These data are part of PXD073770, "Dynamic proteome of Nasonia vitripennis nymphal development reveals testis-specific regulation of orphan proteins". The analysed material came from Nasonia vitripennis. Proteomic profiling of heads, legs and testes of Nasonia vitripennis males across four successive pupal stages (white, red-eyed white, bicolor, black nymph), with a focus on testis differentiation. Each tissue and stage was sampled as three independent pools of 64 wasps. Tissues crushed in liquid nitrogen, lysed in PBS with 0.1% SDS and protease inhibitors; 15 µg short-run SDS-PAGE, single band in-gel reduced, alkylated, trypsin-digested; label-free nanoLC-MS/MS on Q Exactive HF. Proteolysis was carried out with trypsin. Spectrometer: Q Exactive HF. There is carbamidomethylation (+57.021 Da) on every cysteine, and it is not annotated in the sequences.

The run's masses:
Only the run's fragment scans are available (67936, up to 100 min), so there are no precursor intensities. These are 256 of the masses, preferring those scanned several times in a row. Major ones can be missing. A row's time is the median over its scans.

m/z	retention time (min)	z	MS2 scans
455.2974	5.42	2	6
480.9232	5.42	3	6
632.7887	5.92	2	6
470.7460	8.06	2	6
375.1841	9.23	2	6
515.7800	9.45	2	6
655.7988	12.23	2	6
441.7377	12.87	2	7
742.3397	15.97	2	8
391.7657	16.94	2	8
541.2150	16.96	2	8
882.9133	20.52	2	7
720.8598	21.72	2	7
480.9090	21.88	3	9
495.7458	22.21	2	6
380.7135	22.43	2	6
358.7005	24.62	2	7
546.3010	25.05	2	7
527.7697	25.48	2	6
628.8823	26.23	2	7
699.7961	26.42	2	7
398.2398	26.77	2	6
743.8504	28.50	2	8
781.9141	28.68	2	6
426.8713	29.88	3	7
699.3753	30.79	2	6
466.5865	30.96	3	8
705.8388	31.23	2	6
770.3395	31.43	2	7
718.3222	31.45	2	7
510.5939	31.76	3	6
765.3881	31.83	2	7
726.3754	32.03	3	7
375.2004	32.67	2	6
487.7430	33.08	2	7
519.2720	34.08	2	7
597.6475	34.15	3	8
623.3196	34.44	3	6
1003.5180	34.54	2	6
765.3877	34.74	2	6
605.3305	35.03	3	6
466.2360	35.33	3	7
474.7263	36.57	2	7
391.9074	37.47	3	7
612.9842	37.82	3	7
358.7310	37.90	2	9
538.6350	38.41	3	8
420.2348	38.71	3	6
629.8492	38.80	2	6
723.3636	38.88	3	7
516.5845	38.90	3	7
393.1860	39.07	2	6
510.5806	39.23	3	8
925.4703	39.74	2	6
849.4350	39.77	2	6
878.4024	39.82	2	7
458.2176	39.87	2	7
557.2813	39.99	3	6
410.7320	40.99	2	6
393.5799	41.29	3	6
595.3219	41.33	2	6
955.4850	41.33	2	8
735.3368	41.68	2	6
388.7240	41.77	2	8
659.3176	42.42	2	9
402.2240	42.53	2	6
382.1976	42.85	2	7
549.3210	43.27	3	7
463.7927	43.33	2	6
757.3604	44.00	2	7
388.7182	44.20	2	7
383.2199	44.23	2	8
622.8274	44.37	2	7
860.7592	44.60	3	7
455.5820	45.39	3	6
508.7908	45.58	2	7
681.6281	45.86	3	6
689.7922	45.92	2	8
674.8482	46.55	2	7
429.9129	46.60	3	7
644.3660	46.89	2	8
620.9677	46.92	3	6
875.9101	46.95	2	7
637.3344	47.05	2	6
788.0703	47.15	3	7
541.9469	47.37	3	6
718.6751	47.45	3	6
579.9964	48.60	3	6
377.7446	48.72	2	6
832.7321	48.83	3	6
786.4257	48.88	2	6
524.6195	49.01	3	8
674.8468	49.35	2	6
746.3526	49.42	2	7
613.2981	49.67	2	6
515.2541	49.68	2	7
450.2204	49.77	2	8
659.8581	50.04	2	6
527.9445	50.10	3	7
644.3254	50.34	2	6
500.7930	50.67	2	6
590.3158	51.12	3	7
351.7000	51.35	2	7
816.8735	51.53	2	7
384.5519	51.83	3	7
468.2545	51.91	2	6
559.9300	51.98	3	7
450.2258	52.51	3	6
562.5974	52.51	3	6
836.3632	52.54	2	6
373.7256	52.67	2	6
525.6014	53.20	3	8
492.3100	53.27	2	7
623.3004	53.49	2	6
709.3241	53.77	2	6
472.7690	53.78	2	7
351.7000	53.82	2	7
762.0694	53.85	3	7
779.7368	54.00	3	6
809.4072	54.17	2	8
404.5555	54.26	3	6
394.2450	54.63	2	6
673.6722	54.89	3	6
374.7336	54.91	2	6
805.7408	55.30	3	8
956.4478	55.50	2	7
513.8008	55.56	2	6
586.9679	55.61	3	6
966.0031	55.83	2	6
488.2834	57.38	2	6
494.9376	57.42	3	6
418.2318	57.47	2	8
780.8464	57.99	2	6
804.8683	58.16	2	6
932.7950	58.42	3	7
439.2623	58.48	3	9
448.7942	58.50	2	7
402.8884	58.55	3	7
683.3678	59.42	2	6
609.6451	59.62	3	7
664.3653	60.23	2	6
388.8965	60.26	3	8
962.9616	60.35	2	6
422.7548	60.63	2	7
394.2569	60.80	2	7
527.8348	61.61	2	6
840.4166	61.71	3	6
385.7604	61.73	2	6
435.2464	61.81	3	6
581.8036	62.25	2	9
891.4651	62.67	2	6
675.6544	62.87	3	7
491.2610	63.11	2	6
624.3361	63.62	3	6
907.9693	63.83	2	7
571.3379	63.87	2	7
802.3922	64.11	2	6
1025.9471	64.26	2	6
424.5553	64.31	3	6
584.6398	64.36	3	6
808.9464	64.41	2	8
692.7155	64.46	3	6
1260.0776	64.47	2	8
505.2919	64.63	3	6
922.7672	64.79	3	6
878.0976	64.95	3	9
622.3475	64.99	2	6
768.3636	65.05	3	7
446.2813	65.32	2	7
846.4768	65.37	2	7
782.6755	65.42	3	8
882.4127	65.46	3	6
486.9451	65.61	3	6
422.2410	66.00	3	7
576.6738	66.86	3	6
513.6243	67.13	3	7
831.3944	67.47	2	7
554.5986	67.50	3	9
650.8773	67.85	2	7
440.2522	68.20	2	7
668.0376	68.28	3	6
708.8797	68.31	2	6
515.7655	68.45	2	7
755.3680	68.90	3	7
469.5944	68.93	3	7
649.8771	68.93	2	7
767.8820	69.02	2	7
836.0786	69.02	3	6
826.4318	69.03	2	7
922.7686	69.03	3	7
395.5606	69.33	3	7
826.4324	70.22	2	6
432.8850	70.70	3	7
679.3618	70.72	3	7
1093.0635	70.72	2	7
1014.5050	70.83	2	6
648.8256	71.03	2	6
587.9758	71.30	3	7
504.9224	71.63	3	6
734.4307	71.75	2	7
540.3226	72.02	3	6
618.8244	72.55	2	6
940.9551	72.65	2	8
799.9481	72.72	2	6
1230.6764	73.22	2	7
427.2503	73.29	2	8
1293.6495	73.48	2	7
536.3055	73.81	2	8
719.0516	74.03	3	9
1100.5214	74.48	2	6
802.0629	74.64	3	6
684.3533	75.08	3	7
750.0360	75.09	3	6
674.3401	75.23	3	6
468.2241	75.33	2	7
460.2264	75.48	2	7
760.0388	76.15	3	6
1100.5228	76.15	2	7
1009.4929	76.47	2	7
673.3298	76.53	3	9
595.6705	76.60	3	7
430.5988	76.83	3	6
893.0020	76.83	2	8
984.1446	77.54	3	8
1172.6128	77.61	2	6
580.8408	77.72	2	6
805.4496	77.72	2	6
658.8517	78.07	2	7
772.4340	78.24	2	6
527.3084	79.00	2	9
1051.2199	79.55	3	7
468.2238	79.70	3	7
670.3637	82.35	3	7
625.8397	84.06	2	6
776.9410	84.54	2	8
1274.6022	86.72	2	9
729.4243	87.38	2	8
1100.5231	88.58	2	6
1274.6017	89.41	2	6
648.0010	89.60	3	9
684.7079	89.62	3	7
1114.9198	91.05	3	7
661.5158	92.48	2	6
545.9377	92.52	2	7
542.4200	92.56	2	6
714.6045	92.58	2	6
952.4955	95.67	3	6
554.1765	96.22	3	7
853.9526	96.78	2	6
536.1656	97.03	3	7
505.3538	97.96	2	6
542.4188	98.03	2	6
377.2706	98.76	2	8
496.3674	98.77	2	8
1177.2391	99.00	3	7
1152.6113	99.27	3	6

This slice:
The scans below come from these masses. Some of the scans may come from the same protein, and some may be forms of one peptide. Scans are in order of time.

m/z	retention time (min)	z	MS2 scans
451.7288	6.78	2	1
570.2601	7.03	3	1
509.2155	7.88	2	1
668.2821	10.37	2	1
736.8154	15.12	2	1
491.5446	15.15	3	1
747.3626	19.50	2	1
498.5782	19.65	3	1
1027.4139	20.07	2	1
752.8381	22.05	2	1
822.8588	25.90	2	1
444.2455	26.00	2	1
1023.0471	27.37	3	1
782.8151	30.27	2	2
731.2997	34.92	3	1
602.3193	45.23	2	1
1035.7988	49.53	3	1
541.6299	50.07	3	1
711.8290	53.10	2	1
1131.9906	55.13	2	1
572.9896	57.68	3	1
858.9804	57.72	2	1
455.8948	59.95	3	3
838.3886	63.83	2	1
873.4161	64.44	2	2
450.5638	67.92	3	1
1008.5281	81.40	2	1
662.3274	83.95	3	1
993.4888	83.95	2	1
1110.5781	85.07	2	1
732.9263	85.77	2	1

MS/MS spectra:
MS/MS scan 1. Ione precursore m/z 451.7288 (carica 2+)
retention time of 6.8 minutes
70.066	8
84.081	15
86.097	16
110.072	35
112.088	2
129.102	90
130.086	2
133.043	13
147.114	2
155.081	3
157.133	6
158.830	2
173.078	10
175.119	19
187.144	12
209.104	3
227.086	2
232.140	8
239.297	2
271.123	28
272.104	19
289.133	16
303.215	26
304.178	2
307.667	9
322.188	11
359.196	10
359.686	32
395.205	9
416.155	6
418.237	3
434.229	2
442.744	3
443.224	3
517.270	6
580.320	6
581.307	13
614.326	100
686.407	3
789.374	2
ID: CKPGVEGR (65%); else none of these (35%)
Source protein: Laminin subunit alpha (A0A7M7Q8R6), if the peptide is right
Ion assignments:
- y6, 614.326
- b2-H2O, 271.123
- y1, 175.119
- b2-NH3, 272.104
- b2, 289.133
- imm K-NH3, 84.081
- a1, 133.043
- y6²⁺, 307.667
- imm P, 70.066
- y2, 232.140
- y5, 517.270
- internal PG, 155.081
- imm R-NH3, 112.088

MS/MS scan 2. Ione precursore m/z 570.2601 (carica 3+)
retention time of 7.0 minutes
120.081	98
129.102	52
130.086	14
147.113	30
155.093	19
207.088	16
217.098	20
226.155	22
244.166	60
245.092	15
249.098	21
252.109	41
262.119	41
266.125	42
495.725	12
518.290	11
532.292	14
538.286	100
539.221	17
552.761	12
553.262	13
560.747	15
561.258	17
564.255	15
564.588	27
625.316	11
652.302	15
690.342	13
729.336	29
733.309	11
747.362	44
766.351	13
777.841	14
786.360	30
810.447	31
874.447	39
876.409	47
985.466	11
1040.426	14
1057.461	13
ID: HNTEGINCNHCKPK (99%)
Source protein: Laminin subunit alpha (A0A7M7Q8R6)
Ion assignments:
- y2, 244.166
- y1-H2O, 129.102
- b2, 252.109
- y1, 147.113
- y13²⁺, 786.360
- y12²⁺, 729.336
- precursor-NH3³⁺, 564.588
- y2-H2O, 226.155
- b5, 539.221
- b6, 652.302
- precursor-H2O³⁺, 564.255
- y1-NH3, 130.086
- y13-NH3²⁺, 777.841
- b9, 1040.426
- y4, 532.292
- b7, 766.351
- y8, 1057.461
- b12²⁺, 733.309

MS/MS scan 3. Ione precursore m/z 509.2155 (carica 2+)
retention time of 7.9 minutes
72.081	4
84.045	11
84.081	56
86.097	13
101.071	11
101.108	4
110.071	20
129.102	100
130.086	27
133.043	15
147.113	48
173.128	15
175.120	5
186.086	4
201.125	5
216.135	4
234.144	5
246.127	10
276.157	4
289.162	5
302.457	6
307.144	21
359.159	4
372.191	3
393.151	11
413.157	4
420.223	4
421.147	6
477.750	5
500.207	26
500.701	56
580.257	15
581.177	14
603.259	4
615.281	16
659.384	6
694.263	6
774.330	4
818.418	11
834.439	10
ID: QDGHCLCK (99%)
Source protein: Laminin subunit alpha (A0A7M7Q8R6)
Ion assignments:
- y1-H2O, 129.102
- precursor-NH3²⁺, 500.701
- imm K-NH3, 84.081
- y1, 147.113
- y1-NH3, 130.086
- precursor-H2O²⁺, 500.207
- y2, 307.144
- imm H, 110.071
- y4, 580.257
- imm C(cam), 133.043
- b5-NH3, 581.177
- imm L/I, 86.097
- imm Q-NH3, 84.045
- a1, 101.071
- b4-NH3, 421.147
- b6-NH3, 694.263
- y3, 420.223
- y6, 774.330
- y5²⁺, 359.159
- imm K, 101.108

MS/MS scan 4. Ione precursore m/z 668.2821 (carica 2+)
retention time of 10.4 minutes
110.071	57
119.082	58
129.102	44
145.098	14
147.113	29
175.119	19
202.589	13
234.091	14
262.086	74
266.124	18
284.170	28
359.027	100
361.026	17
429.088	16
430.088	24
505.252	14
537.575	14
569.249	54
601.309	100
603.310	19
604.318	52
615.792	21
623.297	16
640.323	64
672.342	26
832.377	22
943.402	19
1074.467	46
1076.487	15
ID: TCNQCAPGYHK (99%)
Source protein: Laminin subunit alpha (A0A7M7Q8R6)
Ion assignments:
- y5, 601.309
- b2, 262.086
- imm H, 110.071
- y9, 1074.467
- y1-H2O, 129.102
- y1, 147.113
- y2, 284.170
- y6, 672.342
- y7, 832.377
- y8-NH3, 943.402
- a2, 234.091

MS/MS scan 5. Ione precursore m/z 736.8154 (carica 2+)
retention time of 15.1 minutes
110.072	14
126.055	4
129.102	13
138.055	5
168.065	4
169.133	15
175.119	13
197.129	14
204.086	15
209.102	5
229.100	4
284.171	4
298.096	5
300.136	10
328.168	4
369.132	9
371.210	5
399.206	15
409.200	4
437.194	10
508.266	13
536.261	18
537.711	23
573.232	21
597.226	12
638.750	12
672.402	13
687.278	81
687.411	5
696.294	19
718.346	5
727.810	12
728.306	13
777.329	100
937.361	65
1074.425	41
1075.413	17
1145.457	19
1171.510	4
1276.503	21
ID: VPMAHCPSNSGCR (99%)
Source protein: Laminin subunit alpha (A0A7M7Q8R6)
Ion assignments:
- y7, 777.329
- y12²⁺, 687.278
- y8, 937.361
- y9, 1074.425
- y9²⁺, 537.711
- y11, 1276.503
- y10²⁺, 573.232
- b6, 696.294
- y10, 1145.457
- b5, 536.261
- b4, 399.206
- a2, 169.133
- b2, 197.129
- imm H, 110.072
- y1, 175.119
- precursor-H2O²⁺+i, 728.306
- a5, 508.266
- internal PMAHC, 597.226
- y11²⁺, 638.750
- precursor-H2O²⁺, 727.810
- internal PMA, 300.136
- internal PMAH, 437.194
- internal AHC, 369.132
- a4, 371.210
- internal HC, 298.096
- internal AH, 209.102
- b3, 328.168
- internal PM, 229.100

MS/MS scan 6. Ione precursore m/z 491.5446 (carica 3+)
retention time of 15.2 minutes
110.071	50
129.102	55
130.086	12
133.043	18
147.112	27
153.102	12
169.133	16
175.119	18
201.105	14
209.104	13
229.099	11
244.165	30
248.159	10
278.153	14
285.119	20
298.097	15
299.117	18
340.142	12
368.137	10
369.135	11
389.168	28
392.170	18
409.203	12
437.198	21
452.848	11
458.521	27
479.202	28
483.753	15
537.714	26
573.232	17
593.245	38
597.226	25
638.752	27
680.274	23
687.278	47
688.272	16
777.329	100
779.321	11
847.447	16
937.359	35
Same neutral mass as scan 5, in a different charge state and at about the same time. Shared peaks include scan 5's y1, y7, y8, y9²⁺, y10²⁺, y11²⁺ and y12²⁺.
ID: VPMAHCPSNSGCR (99%)
Source protein: Laminin subunit alpha (A0A7M7Q8R6)
Ion assignments:
- y7, 777.329
- imm H, 110.071
- y12²⁺, 687.278
- y5, 593.245
- y8, 937.359
- y4, 479.202
- y7²⁺, 389.168
- y12³⁺, 458.521
- y11²⁺, 638.752
- y9²⁺, 537.714
- internal PMAHC, 597.226
- y6, 680.274
- internal PMAH, 437.198
- imm C(cam), 133.043
- y1, 175.119
- y3, 392.170
- y10²⁺, 573.232
- a2, 169.133
- internal HC, 298.097
- internal PM-CO, 201.105
- internal AH, 209.104
- internal MAH, 340.142
- internal AHC, 369.135
- internal PM, 229.099

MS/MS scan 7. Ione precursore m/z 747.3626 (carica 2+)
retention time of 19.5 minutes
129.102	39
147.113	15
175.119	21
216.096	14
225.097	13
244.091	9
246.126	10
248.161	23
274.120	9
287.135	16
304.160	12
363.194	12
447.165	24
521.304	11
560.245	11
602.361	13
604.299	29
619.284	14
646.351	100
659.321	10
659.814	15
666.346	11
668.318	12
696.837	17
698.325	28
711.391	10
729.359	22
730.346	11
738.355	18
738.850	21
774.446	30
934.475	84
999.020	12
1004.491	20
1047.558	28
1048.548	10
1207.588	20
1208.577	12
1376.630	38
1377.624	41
ID: TGQCICKPSVTSR (99%)
Source protein: Laminin subunit alpha (A0A7M7Q8R6)
Ion assignments:
- y6, 646.351
- y8, 934.475
- y7, 774.446
- y10²⁺, 604.299
- y9, 1047.558
- b4, 447.165
- precursor-NH3²⁺, 738.850
- y1, 175.119
- y10, 1207.588
- precursor-H2O²⁺, 738.355
- y12²⁺, 696.837
- b3, 287.135
- y11-NH3²⁺, 659.814
- y3, 363.194
- y11²⁺, 668.318
- b5, 560.245
- internal CI-CO, 246.126
- y11-H2O²⁺, 659.321
- internal CI, 274.120

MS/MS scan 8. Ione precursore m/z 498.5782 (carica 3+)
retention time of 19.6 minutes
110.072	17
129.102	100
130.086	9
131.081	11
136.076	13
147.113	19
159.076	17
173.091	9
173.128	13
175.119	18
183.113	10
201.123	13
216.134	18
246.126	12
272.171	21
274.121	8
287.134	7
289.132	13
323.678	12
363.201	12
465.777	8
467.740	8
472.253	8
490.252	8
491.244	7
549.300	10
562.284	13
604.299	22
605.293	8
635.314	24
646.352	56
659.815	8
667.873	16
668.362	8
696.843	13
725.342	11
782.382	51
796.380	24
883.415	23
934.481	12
Same neutral mass as scan 7, at another charge and at about the same time. Recurring here: that scan's b3, y1, y3, y6, y8, y10²⁺ and y12²⁺.
ID: TGQCICKPSVTSR (99%)
Source protein: Laminin subunit alpha (A0A7M7Q8R6)
Ion assignments:
- y6, 646.352
- y10²⁺, 604.299
- y1, 175.119
- b2, 159.076
- y12²⁺, 696.843
- y3, 363.201
- y6²⁺, 323.678
- y8, 934.481
- a2, 131.081
- y5, 549.300
- y11-NH3²⁺, 659.815
- y8²⁺, 467.740
- b3, 287.134

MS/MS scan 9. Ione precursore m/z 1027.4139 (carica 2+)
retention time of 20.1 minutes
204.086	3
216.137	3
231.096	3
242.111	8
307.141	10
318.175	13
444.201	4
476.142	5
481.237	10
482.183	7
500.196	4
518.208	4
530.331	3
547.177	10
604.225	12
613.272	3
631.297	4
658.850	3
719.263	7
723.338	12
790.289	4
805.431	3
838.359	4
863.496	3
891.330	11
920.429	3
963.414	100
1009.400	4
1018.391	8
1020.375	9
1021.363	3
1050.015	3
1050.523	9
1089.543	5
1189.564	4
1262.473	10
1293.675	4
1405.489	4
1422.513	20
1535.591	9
ID: GTTEEICNQETADCHCK selected as M+1 (99%)
Source protein: Laminin subunit alpha (A0A7M7Q8R6)
Ion assignments:
- y11, 1422.513
- y4, 604.225
- y7, 891.330
- y2, 307.141
- y10, 1262.473
- y8, 1020.375
- y12, 1535.591
- precursor-NH3²⁺, 1018.391
- b3-H2O, 242.111
- y5, 719.263
- y11-NH3, 1405.489
- b5, 518.208
- b6, 631.297
- b5-H2O, 500.196
- y6, 790.289
- y3, 444.201
- b6-H2O, 613.272

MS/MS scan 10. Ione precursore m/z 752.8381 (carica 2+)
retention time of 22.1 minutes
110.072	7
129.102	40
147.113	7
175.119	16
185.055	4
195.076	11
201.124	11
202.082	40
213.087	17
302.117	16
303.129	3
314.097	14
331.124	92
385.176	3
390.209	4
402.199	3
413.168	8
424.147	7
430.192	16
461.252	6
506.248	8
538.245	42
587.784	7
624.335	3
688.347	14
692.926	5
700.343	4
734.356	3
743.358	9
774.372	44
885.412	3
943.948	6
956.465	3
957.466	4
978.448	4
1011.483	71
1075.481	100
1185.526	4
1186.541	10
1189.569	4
ID: SNEVPGM[+15.9949]PSEASQR (99%)
Source protein: Laminin subunit alpha (A0A7M7Q8R6)
Ion assignments:
- y10, 1075.481
- b3, 331.124
- y10-CH4SO, 1011.483
- y7, 774.372
- y10²⁺, 538.245
- b2, 202.082
- b4, 430.192
- internal PGM[+15.9949], 302.117
- y1, 175.119
- b3-NH3, 314.097
- b4-NH3, 413.168
- y10-CH4SO²⁺, 506.248
- y11²⁺, 587.784
- y3, 390.209
- b2-NH3, 185.055
- a4, 402.199
- a3, 303.129

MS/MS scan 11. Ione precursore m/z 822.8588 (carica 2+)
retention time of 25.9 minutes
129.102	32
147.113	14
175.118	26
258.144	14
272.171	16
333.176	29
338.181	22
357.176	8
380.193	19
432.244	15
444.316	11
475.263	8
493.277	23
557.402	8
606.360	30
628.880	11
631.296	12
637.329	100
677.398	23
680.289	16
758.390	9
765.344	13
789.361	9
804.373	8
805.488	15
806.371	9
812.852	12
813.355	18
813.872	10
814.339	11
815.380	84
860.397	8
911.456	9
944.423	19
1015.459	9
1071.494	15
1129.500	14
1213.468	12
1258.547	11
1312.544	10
ID: DGLCQCHENVVGEK (99%)
Source protein: Laminin subunit alpha (A0A7M7Q8R6)
Ion assignments:
- y1-H2O, 129.102
- y3, 333.176
- y11²⁺, 680.289
- y4, 432.244
- y9, 1071.494
- a3, 258.144
- y1, 147.113
- y13²⁺, 765.344
- b10, 1213.468
- precursor-NH3²⁺, 814.339
- b11, 1312.544
- y8, 911.456
Probable co-eluting peptide: SGLQENAEPSPACQR, charge 2, m/z 822.37; its peaks: y1 175.118, y5 631.296, y7 815.380, y8 944.423, y9 1015.459, y10 1129.500, y11 1258.547

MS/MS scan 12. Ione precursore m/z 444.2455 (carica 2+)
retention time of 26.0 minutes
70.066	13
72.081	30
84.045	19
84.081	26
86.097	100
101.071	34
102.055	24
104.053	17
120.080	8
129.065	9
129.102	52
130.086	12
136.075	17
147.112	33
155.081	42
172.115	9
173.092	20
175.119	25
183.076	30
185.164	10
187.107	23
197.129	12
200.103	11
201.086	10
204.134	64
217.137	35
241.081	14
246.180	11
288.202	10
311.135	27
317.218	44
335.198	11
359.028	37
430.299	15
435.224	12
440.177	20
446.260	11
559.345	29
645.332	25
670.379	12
ID: EAQEILGK (99%)
Source protein: Laminin subunit alpha (A0A7M7Q8R6)
Ion assignments:
- imm L/I, 86.097
- y2, 204.134
- y1-H2O, 129.102
- y3, 317.218
- imm Q, 101.071
- y1, 147.112
- b2-H2O, 183.076
- y5, 559.345
- b3-H2O, 311.135
- imm K-NH3, 84.081
- a1, 102.055
- y2-NH3, 187.107
- b4-H2O, 440.177
- a2, 173.092
- imm E-H2O, 84.045
- y4, 430.299
- y1-NH3, 130.086
- y6-NH3, 670.379
- y6-H2O²⁺, 335.198
- internal AQ, 200.103
- b2, 201.086

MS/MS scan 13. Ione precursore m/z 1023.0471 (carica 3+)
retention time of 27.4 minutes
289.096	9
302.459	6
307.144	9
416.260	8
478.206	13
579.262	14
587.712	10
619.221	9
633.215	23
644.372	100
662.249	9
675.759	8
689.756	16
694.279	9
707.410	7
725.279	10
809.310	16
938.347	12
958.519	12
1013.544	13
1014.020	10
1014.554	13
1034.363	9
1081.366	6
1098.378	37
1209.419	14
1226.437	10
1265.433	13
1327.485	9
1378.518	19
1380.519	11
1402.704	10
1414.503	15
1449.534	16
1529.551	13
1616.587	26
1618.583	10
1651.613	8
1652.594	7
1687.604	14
ID: CQGCRPCDCALASDSTQCEDDTGNCK selected as M+2 (99%)
Source protein: Laminin subunit alpha (A0A7M7Q8R6)
Ion assignments:
- y9, 1098.378
- y14, 1616.587
- b10²⁺, 633.215
- b11, 1378.518
- b12, 1449.534
- y7, 809.310
- b11²⁺, 689.756
- y12, 1414.503
- y5, 579.262
- y10-NH3, 1209.419
- y15, 1687.604
- y4, 478.206
- y13, 1529.551
- b10, 1265.433
- y8, 938.347
- y24-NH3²⁺, 1380.519
- y10, 1226.437
- b12²⁺, 725.279
- b5, 662.249
- y6, 694.279
- b2, 289.096
- b8, 1034.363
- y2, 307.144
- y11, 1327.485
- b14, 1651.613
- y9-NH3, 1081.366

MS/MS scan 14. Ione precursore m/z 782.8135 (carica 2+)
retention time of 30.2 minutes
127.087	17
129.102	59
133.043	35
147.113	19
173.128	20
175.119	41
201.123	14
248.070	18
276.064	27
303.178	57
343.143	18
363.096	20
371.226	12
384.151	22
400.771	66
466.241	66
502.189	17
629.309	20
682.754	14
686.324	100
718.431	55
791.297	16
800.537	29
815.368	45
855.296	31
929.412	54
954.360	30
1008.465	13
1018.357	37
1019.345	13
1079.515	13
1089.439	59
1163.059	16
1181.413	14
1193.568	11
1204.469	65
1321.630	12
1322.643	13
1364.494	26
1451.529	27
ID: ISCDCNEGYYGAR (99%)
Source protein: Laminin subunit alpha (A0A7M7Q8R6)
Ion assignments:
- y6, 686.324
- y4, 466.241
- y10, 1204.469
- y9, 1089.439
- y3, 303.178
- y8, 929.412
- y7, 815.368
- y1, 175.119
- imm C(cam), 133.043
- internal CD, 276.064
- y12, 1451.529
- y11, 1364.494
- a2, 173.128
- y5, 629.309
- internal SCD, 363.096
- internal SC, 248.070
- b3-H2O, 343.143
- b2, 201.123
- y11²⁺, 682.754

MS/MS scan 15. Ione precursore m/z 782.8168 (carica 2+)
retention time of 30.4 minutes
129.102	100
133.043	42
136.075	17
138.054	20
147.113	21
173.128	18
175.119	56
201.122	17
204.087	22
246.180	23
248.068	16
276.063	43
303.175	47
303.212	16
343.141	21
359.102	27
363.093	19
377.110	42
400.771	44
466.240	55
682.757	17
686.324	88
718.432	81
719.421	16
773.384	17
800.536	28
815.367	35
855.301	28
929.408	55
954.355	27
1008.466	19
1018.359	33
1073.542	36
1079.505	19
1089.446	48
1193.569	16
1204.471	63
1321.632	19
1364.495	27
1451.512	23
The same precursor as scan 14 and at about the same time. Shared peaks include scan 14's y6, y7, y8, y9, y10, y11, y11²⁺ and y12.
ID: ISCDCNEGYYGAR (90%)
Source protein: Laminin subunit alpha (A0A7M7Q8R6)
Ion assignments:
- y6, 686.324
- y10, 1204.471
- y1, 175.119
- y4, 466.240
- y8, 929.408
- y9, 1089.446
- y3, 303.175
- internal CD, 276.063
- imm C(cam), 133.043
- y7, 815.367
- y11, 1364.495
- y12, 1451.512
- b3-H2O, 343.141
- a2, 173.128
- imm Y, 136.075
- b2, 201.122
- y11²⁺, 682.757
- internal SC, 248.068

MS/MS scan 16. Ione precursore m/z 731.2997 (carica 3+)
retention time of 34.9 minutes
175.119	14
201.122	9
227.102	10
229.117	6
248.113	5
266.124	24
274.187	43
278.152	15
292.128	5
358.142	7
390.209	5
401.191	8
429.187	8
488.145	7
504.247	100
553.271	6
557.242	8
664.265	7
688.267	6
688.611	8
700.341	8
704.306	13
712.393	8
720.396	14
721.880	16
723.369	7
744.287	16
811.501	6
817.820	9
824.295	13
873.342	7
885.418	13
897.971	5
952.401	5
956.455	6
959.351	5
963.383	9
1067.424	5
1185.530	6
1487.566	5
ID: AGHYQFPYCDKCDCDVR selected as M+1 (99%)
Source protein: Laminin subunit alpha (A0A7M7Q8R6)
Ion assignments:
- y2, 274.187
- b3, 266.124
- y11²⁺, 744.287
- y1, 175.119
- b6, 704.306
- y6, 824.295
- y12²⁺, 817.820
- y14²⁺, 963.383
- b7²⁺, 401.191
- b4, 429.187
- b5, 557.242
- y13-NH3²⁺, 873.342
- y5, 664.265
- internal YQ, 292.128
- y8, 1067.424
- y11, 1487.566
- b3-H2O, 248.113
- y7, 952.401
- b15²⁺, 959.351

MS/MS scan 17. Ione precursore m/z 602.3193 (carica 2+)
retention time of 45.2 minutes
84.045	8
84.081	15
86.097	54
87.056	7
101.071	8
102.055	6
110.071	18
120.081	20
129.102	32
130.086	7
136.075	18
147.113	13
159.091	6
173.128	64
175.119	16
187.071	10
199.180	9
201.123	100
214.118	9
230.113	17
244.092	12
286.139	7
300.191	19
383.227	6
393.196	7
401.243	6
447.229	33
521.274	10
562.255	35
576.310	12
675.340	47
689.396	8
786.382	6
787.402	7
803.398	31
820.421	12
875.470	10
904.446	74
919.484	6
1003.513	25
ID: SLVTQLDGNTR (99%)
Source protein: Laminin subunit alpha (A0A7M7Q8R6)
Ion assignments:
- b2, 201.123
- y8, 904.446
- a2, 173.128
- imm L/I, 86.097
- y6, 675.340
- y5, 562.255
- y4, 447.229
- y7, 803.398
- y9, 1003.513
- b3, 300.191
- internal TQ, 230.113
- y1, 175.119
- imm Q, 101.071
- imm Q-NH3, 84.045
- internal LDG, 286.139
- imm N, 87.056
- y7-H2O²⁺, 393.196
- b4-H2O, 383.227
- b4, 401.243

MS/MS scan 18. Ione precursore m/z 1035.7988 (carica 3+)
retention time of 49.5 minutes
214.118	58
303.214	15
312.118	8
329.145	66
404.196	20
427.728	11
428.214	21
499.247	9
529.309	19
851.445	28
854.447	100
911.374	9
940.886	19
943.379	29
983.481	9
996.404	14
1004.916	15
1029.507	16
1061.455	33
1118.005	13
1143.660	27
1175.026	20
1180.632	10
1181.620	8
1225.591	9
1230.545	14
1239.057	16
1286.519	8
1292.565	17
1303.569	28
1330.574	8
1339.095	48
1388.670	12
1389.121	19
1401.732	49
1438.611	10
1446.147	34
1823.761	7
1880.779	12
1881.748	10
ID: NVDVAEQNIIQGQQCDYCDPNNPEKR selected as M+1 (99%)
Source protein: Laminin subunit alpha (A0A7M7Q8R6)
Ion assignments:
- y7, 854.447
- b3, 329.145
- b2, 214.118
- y22²⁺, 1339.095
- y24²⁺, 1446.147
- y17²⁺, 1061.455
- y21²⁺, 1303.569
- b4, 428.214
- y19²⁺, 1175.026
- y15²⁺, 940.886
- y4, 529.309
- y10, 1292.565
- y20²⁺, 1239.057
- y16²⁺, 1004.916
- y2, 303.214
- y16-NH3²⁺, 996.404
- y20-NH3²⁺, 1230.545
- y18²⁺, 1118.005
- y15, 1880.779
- y7²⁺, 427.728
- b5, 499.247
- b9, 983.481
- y22-NH3²⁺, 1330.574
- b3-NH3, 312.118
- y14, 1823.761

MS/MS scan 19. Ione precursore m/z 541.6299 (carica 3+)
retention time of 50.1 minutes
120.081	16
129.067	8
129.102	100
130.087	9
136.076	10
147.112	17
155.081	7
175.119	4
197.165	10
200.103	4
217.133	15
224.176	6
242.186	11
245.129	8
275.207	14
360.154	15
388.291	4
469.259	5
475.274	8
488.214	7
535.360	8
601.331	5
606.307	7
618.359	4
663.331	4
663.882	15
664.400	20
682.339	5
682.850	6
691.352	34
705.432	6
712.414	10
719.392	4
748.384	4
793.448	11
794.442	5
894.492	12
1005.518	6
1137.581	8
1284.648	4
ID: KLPFDQTEEFIKK (99%)
Source protein: Laminin subunit alpha (A0A7M7Q8R6)
Ion assignments:
- y1-H2O, 129.102
- y11²⁺, 691.352
- y5, 664.400
- y1, 147.112
- imm F, 120.081
- internal PFD, 360.154
- internal PF-CO, 217.133
- y2, 275.207
- y7, 894.492
- b2, 242.186
- y6, 793.448
- y1-NH3, 130.087
- internal PF, 245.129
- y9, 1137.581
- y4, 535.360
- internal PFDQ, 488.214
- y8-NH3, 1005.518
- b2-H2O, 224.176
- b5, 601.331
- y3, 388.291
- y10, 1284.648

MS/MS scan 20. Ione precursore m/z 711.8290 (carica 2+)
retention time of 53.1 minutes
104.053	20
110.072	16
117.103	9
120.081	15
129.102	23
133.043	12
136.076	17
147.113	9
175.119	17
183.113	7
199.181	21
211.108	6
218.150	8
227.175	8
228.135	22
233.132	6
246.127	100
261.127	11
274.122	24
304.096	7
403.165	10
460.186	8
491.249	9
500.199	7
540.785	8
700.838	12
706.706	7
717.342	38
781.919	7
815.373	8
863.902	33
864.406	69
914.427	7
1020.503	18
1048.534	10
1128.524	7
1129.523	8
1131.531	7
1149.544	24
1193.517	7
ID: CIEGVFPEASDAK (99%)
Source protein: Laminin subunit alpha (A0A7M7Q8R6)
Ion assignments:
- a2, 246.127
- y8, 864.406
- y7, 717.342
- y11, 1149.544
- b2, 274.122
- y1-H2O, 129.102
- y10, 1020.503
- imm F, 120.081
- a1, 133.043
- b3, 403.165
- y1, 147.113
- y5, 491.249
- y2, 218.150
- b4, 460.186
- y11-H2O, 1131.531
- internal PEASD, 500.199

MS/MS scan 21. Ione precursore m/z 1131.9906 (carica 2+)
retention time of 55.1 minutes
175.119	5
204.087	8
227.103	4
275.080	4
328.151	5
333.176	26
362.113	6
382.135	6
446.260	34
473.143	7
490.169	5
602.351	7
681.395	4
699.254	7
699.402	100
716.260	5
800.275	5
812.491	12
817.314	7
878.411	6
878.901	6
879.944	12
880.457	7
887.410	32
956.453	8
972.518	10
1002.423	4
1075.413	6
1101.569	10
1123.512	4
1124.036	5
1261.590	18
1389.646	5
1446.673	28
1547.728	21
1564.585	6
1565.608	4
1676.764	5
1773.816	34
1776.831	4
ID: GASCNPETGQCECLPGVLGEK (99%)
Source protein: Laminin subunit alpha (A0A7M7Q8R6)
Ion assignments:
- y7, 699.402
- y16, 1773.816
- y4, 446.260
- y16²⁺, 887.410
- y13, 1446.673
- y3, 333.176
- y14, 1547.728
- y11, 1261.590
- y8, 812.491
- y9, 972.518
- y10, 1101.569
- y6, 602.351
- b5-NH3, 473.143
- b8, 817.314
- y16-H2O²⁺, 878.411
- y16-NH3²⁺, 878.901
- internal SCN, 362.113
- b14, 1564.585
- b5, 490.169
- internal PET, 328.151
- y12, 1389.646
- b7, 716.260
- y15, 1676.764
- internal CN, 275.080
- y7-H2O, 681.395
- internal PE, 227.103

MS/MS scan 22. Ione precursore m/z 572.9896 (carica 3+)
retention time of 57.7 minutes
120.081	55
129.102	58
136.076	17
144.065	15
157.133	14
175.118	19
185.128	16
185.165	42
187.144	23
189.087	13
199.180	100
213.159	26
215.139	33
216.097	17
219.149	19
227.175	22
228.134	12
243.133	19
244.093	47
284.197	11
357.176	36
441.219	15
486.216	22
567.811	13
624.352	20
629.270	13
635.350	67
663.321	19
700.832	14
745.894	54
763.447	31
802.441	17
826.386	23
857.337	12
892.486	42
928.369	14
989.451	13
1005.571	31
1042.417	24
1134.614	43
ID: IINEIEIEKPSLYR (99%)
Source protein: Laminin subunit alpha (A0A7M7Q8R6)
Ion assignments:
- a2, 199.180
- y5, 635.350
- y12²⁺, 745.894
- internal NE, 244.093
- y9, 1134.614
- y7, 892.486
- internal INE, 357.176
- internal EI-CO, 215.139
- y8, 1005.571
- y6, 763.447
- internal NEIE, 486.216
- b2, 227.175
- y10²⁺, 624.352
- internal EI, 243.133
- y1, 175.118
- imm Y, 136.076
- internal NE-CO, 216.097
- y13²⁺, 802.441
- y9²⁺, 567.811
- internal IN, 228.134
Probable co-eluting peptide: VLFVTINADDADHER, charge 3, m/z 572.28; its peaks: b2 213.159, y3 441.219, y7 857.337, y8 928.369, y9 1042.417

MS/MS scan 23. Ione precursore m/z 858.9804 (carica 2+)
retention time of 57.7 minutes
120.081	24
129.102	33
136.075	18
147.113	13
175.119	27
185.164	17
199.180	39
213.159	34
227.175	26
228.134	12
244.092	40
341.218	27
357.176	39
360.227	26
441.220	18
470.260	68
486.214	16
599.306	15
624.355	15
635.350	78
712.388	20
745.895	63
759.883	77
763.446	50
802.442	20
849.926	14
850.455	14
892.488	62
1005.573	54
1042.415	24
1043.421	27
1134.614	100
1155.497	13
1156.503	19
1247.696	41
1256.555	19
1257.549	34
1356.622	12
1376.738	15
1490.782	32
Same neutral mass as scan 22, at another charge and at about the same time. The peaks in common include scan 22's y5, y6, y7, y8, y9, y10²⁺, y12²⁺ and y13²⁺.
ID: IINEIEIEKPSLYR (99%)
Source protein: Laminin subunit alpha (A0A7M7Q8R6)
Ion assignments:
- y9, 1134.614
- y5, 635.350
- b4, 470.260
- y12²⁺, 745.895
- y7, 892.488
- y8, 1005.573
- y6, 763.446
- y10, 1247.696
- internal NE, 244.092
- internal INE, 357.176
- a2, 199.180
- y12, 1490.782
- b3, 341.218
- y1, 175.119
- b2, 227.175
- b6, 712.388
- y13²⁺, 802.442
- imm Y, 136.075
- y11, 1376.738
- y10²⁺, 624.355
- internal IN, 228.134
Probable co-eluting peptide: VLFVTINADDADHER, charge 2, m/z 857.92; its peaks: b2 213.159, b3 360.227, y3 441.220, y9 1042.415, y10 1155.497, y11 1256.555

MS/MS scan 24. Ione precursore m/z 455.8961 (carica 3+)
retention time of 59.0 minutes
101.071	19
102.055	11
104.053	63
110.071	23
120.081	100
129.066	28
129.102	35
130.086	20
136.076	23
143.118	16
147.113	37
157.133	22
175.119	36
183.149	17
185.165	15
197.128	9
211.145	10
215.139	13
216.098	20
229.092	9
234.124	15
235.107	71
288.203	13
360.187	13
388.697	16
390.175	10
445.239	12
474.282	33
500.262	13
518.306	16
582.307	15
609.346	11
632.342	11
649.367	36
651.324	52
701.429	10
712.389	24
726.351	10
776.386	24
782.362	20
ID: TNNFLGHLM[+15.9949]FR (99%)
Source protein: Laminin subunit alpha (A0A7M7Q8R6)
Ion assignments:
- imm F, 120.081
- imm M, 104.053
- y1, 175.119
- y6, 776.386
- y6-CH4SO, 712.389
- imm H, 110.071
- b2, 216.098
- y6²⁺, 388.697
- y4-CH4SO, 518.306
- y4, 582.307
- y5²⁺, 360.187
- y7²⁺, 445.239

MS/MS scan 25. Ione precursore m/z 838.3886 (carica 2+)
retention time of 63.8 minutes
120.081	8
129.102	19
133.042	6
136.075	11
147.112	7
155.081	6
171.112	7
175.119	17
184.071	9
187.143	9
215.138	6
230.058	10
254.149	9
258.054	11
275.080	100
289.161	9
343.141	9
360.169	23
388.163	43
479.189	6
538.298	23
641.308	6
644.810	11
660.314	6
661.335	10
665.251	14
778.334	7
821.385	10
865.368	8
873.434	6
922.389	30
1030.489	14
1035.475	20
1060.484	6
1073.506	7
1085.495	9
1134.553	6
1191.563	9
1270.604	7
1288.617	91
ID: CNIPGVIGSIGECDGK (99%)
Source protein: Laminin subunit alpha (A0A7M7Q8R6)
Ion assignments:
- b2, 275.080
- y13, 1288.617
- b3, 388.163
- y9, 922.389
- a3, 360.169
- y10, 1035.475
- y1-H2O, 129.102
- y6, 665.251
- y13²⁺, 644.810
- b2-NH3, 258.054
- y12, 1191.563
- internal PGV, 254.149
- y8, 865.368
- y13-H2O, 1270.604
- internal IG, 171.112
- y1, 147.112
- y7, 778.334
- y4, 479.189
- b6, 641.308
- internal PG, 155.081
- a1, 133.042

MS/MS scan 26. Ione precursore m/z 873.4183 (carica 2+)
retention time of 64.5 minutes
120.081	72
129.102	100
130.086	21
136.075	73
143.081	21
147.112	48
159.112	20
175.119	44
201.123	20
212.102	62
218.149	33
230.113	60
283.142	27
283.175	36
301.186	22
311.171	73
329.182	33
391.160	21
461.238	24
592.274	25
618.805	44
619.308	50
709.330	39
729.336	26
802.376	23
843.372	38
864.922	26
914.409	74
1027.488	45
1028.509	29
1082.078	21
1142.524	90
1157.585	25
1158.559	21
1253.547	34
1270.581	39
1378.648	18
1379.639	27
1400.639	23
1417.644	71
ID: AASVFQDIANHMNEAK (99%)
Source protein: Laminin subunit alpha (A0A7M7Q8R6)
Ion assignments:
- y1-H2O, 129.102
- y10, 1142.524
- y8, 914.409
- b4-H2O, 311.171
- imm F, 120.081
- y12, 1417.644
- b3-H2O, 212.102
- b3, 230.113
- y1, 147.112
- y9, 1027.488
- y12²⁺, 709.330
- y11, 1270.581
- y7, 843.372
- y11-NH3, 1253.547
- y2, 218.149
- b4, 329.182
- y6, 729.336
- y5, 592.274
- y4, 461.238
- y12-NH3, 1400.639
- y14²⁺, 802.376
- a4, 301.186
- internal FQD, 391.160
- b2, 143.081
- y1-NH3, 130.086
- y2-NH3, 201.123

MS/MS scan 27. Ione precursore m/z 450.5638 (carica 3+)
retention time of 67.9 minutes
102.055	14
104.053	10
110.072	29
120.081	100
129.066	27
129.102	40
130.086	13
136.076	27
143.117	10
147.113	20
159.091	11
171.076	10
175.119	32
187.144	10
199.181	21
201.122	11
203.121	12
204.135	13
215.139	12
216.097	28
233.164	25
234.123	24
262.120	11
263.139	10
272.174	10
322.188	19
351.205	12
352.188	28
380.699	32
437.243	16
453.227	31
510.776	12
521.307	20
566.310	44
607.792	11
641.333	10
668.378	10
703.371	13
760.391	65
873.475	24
Against scan 24, this peptide measures about 16.00 Da lighter. Recurring here: that scan's b2 and y1. Moved by the same mass, divided by the ion's charge: that scan's y4 to 566.310, y5²⁺ to 352.188, y6 to 760.391, y6²⁺ to 380.699, y7²⁺ to 437.243.
ID: TNNFLGHLMFR (99%)
Source protein: Laminin subunit alpha (A0A7M7Q8R6)
Ion assignments:
- imm F, 120.081
- y6, 760.391
- y4, 566.310
- y6²⁺, 380.699
- y1, 175.119
- y3, 453.227
- imm H, 110.072
- y5²⁺, 352.188
- b2, 216.097
- y7, 873.475
- internal NF-CO, 234.123
- y2, 322.188
- y7²⁺, 437.243
- y5, 703.371
- y8²⁺, 510.776
- internal NF, 262.120
- imm M, 104.053

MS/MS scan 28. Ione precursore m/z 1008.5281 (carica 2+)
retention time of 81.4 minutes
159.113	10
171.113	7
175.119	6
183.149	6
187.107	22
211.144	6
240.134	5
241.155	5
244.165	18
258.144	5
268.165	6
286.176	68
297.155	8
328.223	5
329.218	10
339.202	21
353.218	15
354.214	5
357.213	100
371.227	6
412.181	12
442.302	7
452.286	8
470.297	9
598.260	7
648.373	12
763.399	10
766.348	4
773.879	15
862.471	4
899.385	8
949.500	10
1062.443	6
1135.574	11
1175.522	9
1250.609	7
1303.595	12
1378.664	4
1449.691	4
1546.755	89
ID: SVVAIPAQDWSVDYLQPK (99%)
Source protein: Laminin subunit alpha (A0A7M7Q8R6)
Ion assignments:
- b4, 357.213
- y13, 1546.755
- b3, 286.176
- b2, 187.107
- b4-H2O, 339.202
- y2, 244.165
- y13²⁺, 773.879
- internal AIPA, 353.218
- y5, 648.373
- internal PAQD, 412.181
- y9, 1135.574
- a2, 159.113
- y8, 949.500
- a4, 329.218
- y6, 763.399
- b5, 470.297
- b5-H2O, 452.286
- internal PAQ, 297.155
- y10, 1250.609
- internal VA, 171.113
- internal PAQDW, 598.260
- a5, 442.302
- b3-H2O, 268.165
- internal IP-CO, 183.149
- internal IP, 211.144
- y3-H2O, 354.214
- y11, 1378.664
- y12, 1449.691
- y7, 862.471

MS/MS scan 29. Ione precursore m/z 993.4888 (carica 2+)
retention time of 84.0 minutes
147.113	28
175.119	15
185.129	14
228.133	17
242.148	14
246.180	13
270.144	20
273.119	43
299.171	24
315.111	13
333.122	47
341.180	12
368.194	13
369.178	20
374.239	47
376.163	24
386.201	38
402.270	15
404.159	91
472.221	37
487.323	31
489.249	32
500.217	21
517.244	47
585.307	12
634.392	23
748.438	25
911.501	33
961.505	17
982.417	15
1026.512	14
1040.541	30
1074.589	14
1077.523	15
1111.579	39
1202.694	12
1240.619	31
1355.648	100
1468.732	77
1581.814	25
ID: MSNALIDEAEYNFINIK selected as M+1 (99%)
Source protein: Laminin subunit alpha (A0A7M7Q8R6)
Ion assignments:
- y11, 1355.648
- b4, 404.159
- y12, 1468.732
- b5, 517.244
- y3, 374.239
- b3, 333.122
- internal SNA, 273.119
- y9, 1111.579
- internal SNAL, 386.201
- y7, 911.501
- a5, 489.249
- y4, 487.323
- y10, 1240.619
- y8, 1040.541
- y1, 147.113
- y6, 748.438
- y13, 1581.814
- internal NAL, 299.171
- a4, 376.163
- y5, 634.392
- b5-NH3, 500.217
- internal IN, 228.133
- internal AL, 185.129
- b3-H2O, 315.111

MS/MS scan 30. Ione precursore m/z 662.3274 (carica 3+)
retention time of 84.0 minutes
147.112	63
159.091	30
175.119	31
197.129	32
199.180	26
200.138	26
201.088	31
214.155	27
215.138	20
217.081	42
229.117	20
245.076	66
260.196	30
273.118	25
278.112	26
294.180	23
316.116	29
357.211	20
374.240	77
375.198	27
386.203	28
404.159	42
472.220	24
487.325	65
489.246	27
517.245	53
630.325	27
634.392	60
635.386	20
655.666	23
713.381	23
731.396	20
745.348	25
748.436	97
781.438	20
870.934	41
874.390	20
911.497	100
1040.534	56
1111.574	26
ID: MSNALIDEAEYNFINIK (99%)
Source protein: Laminin subunit alpha (A0A7M7Q8R6)
Ion assignments:
- y7, 911.497
- y6, 748.436
- y3, 374.240
- internal DE, 245.076
- y4, 487.325
- y1, 147.112
- y5, 634.392
- y8, 1040.534
- b5, 517.245
- b4, 404.159
- internal DE-CO, 217.081
- internal EA, 201.088
- y2, 260.196
- internal DEA, 316.116
- internal SNAL, 386.203
- internal NFI, 375.198
- b6, 630.325
- a5, 489.246
- y9, 1111.574
- internal YN, 278.112
- internal SNA, 273.118
- b7, 745.348
- y6-NH3, 731.396
- y3-NH3, 357.211
- b8, 874.390
- internal ID, 229.117

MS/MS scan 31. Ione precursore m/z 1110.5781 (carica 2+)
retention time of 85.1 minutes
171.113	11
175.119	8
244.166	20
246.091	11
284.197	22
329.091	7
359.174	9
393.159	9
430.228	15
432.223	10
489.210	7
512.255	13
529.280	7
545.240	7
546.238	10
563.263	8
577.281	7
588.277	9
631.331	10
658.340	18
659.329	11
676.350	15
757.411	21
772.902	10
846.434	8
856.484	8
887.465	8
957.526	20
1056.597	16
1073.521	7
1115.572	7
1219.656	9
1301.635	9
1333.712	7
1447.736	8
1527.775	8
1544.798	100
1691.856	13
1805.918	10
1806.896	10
ID: VAIMNFPNNYVTVVLDGEPK (90%)
Source protein: Laminin subunit alpha (A0A7M7Q8R6)
Ion assignments:
- y14, 1544.798
- b3, 284.197
- y7, 757.411
- y9, 957.526
- y2, 244.166
- y6, 658.340
- y10, 1056.597
- y4, 430.228
- b6, 676.350
- b5-NH3, 512.255
- y15, 1691.856
- b2, 171.113
- b6-NH3, 659.329
- internal MN, 246.091
- y14²⁺, 772.902
- y16, 1805.918
- internal MNF, 393.159
- internal PNNYV, 588.277
- internal IMN, 359.174
- y11, 1219.656
- y14-NH3, 1527.775
- y13, 1447.736
- y15²⁺, 846.434
- y8, 856.484
- internal PNNY, 489.210
- y12, 1333.712
- b5, 529.280

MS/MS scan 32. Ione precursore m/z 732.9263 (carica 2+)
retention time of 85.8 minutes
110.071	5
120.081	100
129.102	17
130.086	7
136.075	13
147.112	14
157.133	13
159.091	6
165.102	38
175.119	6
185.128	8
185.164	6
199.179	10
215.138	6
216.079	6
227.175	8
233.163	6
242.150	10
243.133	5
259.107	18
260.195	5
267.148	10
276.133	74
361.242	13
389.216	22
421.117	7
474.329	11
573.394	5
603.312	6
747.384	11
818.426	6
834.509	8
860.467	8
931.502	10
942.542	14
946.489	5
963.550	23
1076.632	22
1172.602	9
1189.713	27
ID: FQLIENFVITLK (99%)
Source protein: Laminin subunit alpha (A0A7M7Q8R6)
Ion assignments:
- imm F, 120.081
- b2, 276.133
- y10, 1189.713
- y8, 963.550
- y9, 1076.632
- b3, 389.216
- b2-NH3, 259.107
- y1-H2O, 129.102
- y1, 147.112
- y3, 361.242
- y4, 474.329
- internal LI-CO, 199.179
- internal QL, 242.150
- y7, 834.509
- internal LI, 227.175
- y1-NH3, 130.086
- internal IT, 215.138
- y5, 573.394
- y2, 260.195
- internal IE, 243.133

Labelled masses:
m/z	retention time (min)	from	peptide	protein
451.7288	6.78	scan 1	CKPGVEGR (uncertain)	Laminin subunit alpha (A0A7M7Q8R6), if the peptide is right
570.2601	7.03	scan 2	HNTEGINCNHCKPK	Laminin subunit alpha (A0A7M7Q8R6)
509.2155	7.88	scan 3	QDGHCLCK	Laminin subunit alpha (A0A7M7Q8R6)
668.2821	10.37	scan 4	TCNQCAPGYHK	Laminin subunit alpha (A0A7M7Q8R6)
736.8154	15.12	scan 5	VPMAHCPSNSGCR	Laminin subunit alpha (A0A7M7Q8R6)
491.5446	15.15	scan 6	VPMAHCPSNSGCR	Laminin subunit alpha (A0A7M7Q8R6)
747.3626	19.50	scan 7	TGQCICKPSVTSR	Laminin subunit alpha (A0A7M7Q8R6)
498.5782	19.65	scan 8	TGQCICKPSVTSR	Laminin subunit alpha (A0A7M7Q8R6)
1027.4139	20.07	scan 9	GTTEEICNQETADCHCK selected as M+1	Laminin subunit alpha (A0A7M7Q8R6)
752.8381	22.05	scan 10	SNEVPGM[+15.9949]PSEASQR	Laminin subunit alpha (A0A7M7Q8R6)
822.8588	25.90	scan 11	DGLCQCHENVVGEK	Laminin subunit alpha (A0A7M7Q8R6)
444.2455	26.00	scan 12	EAQEILGK	Laminin subunit alpha (A0A7M7Q8R6)
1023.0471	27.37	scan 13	CQGCRPCDCALASDSTQCEDDTGNCK selected as M+2	Laminin subunit alpha (A0A7M7Q8R6)
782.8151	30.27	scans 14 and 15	ISCDCNEGYYGAR	Laminin subunit alpha (A0A7M7Q8R6)
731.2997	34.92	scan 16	AGHYQFPYCDKCDCDVR selected as M+1	Laminin subunit alpha (A0A7M7Q8R6)
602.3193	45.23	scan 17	SLVTQLDGNTR	Laminin subunit alpha (A0A7M7Q8R6)
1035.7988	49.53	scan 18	NVDVAEQNIIQGQQCDYCDPNNPEKR selected as M+1	Laminin subunit alpha (A0A7M7Q8R6)
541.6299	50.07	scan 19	KLPFDQTEEFIKK	Laminin subunit alpha (A0A7M7Q8R6)
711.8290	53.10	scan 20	CIEGVFPEASDAK	Laminin subunit alpha (A0A7M7Q8R6)
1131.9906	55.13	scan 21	GASCNPETGQCECLPGVLGEK	Laminin subunit alpha (A0A7M7Q8R6)
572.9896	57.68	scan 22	IINEIEIEKPSLYR	Laminin subunit alpha (A0A7M7Q8R6)
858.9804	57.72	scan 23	IINEIEIEKPSLYR	Laminin subunit alpha (A0A7M7Q8R6)
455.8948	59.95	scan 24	TNNFLGHLM[+15.9949]FR	Laminin subunit alpha (A0A7M7Q8R6)
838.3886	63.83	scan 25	CNIPGVIGSIGECDGK	Laminin subunit alpha (A0A7M7Q8R6)
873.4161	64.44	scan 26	AASVFQDIANHMNEAK	Laminin subunit alpha (A0A7M7Q8R6)
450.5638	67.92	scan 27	TNNFLGHLMFR	Laminin subunit alpha (A0A7M7Q8R6)
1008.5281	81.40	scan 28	SVVAIPAQDWSVDYLQPK	Laminin subunit alpha (A0A7M7Q8R6)
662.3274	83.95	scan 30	MSNALIDEAEYNFINIK	Laminin subunit alpha (A0A7M7Q8R6)
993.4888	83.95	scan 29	MSNALIDEAEYNFINIK selected as M+1	Laminin subunit alpha (A0A7M7Q8R6)
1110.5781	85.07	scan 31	VAIMNFPNNYVTVVLDGEPK	Laminin subunit alpha (A0A7M7Q8R6)
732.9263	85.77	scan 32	FQLIENFVITLK	Laminin subunit alpha (A0A7M7Q8R6)

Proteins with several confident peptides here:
- Scans 2, 3, 4, 5, 6, 7, 8, 9, 10, 11, 12, 13, 14, 15, 16, 17, 18, 19, 20, 21, 22, 23, 24, 25, 26, 27, 28, 29, 30, 31 and 32: 25 peptides of Laminin subunit alpha (A0A7M7Q8R6). These scans cover residues 72-97, 249-259, 391-404, 574-581, 633-643, 752-780, 890-903, 1134-1153, 1160-1177, 1187-1199, 1278-1313, 1340-1352, 1514-1547, 1885-1897, 1986-1999, 2013-2038, 2075-2095, 2260-2267, 2378-2408 and 2459-2474 of its 3706 residues. Scan 1 may belong here too.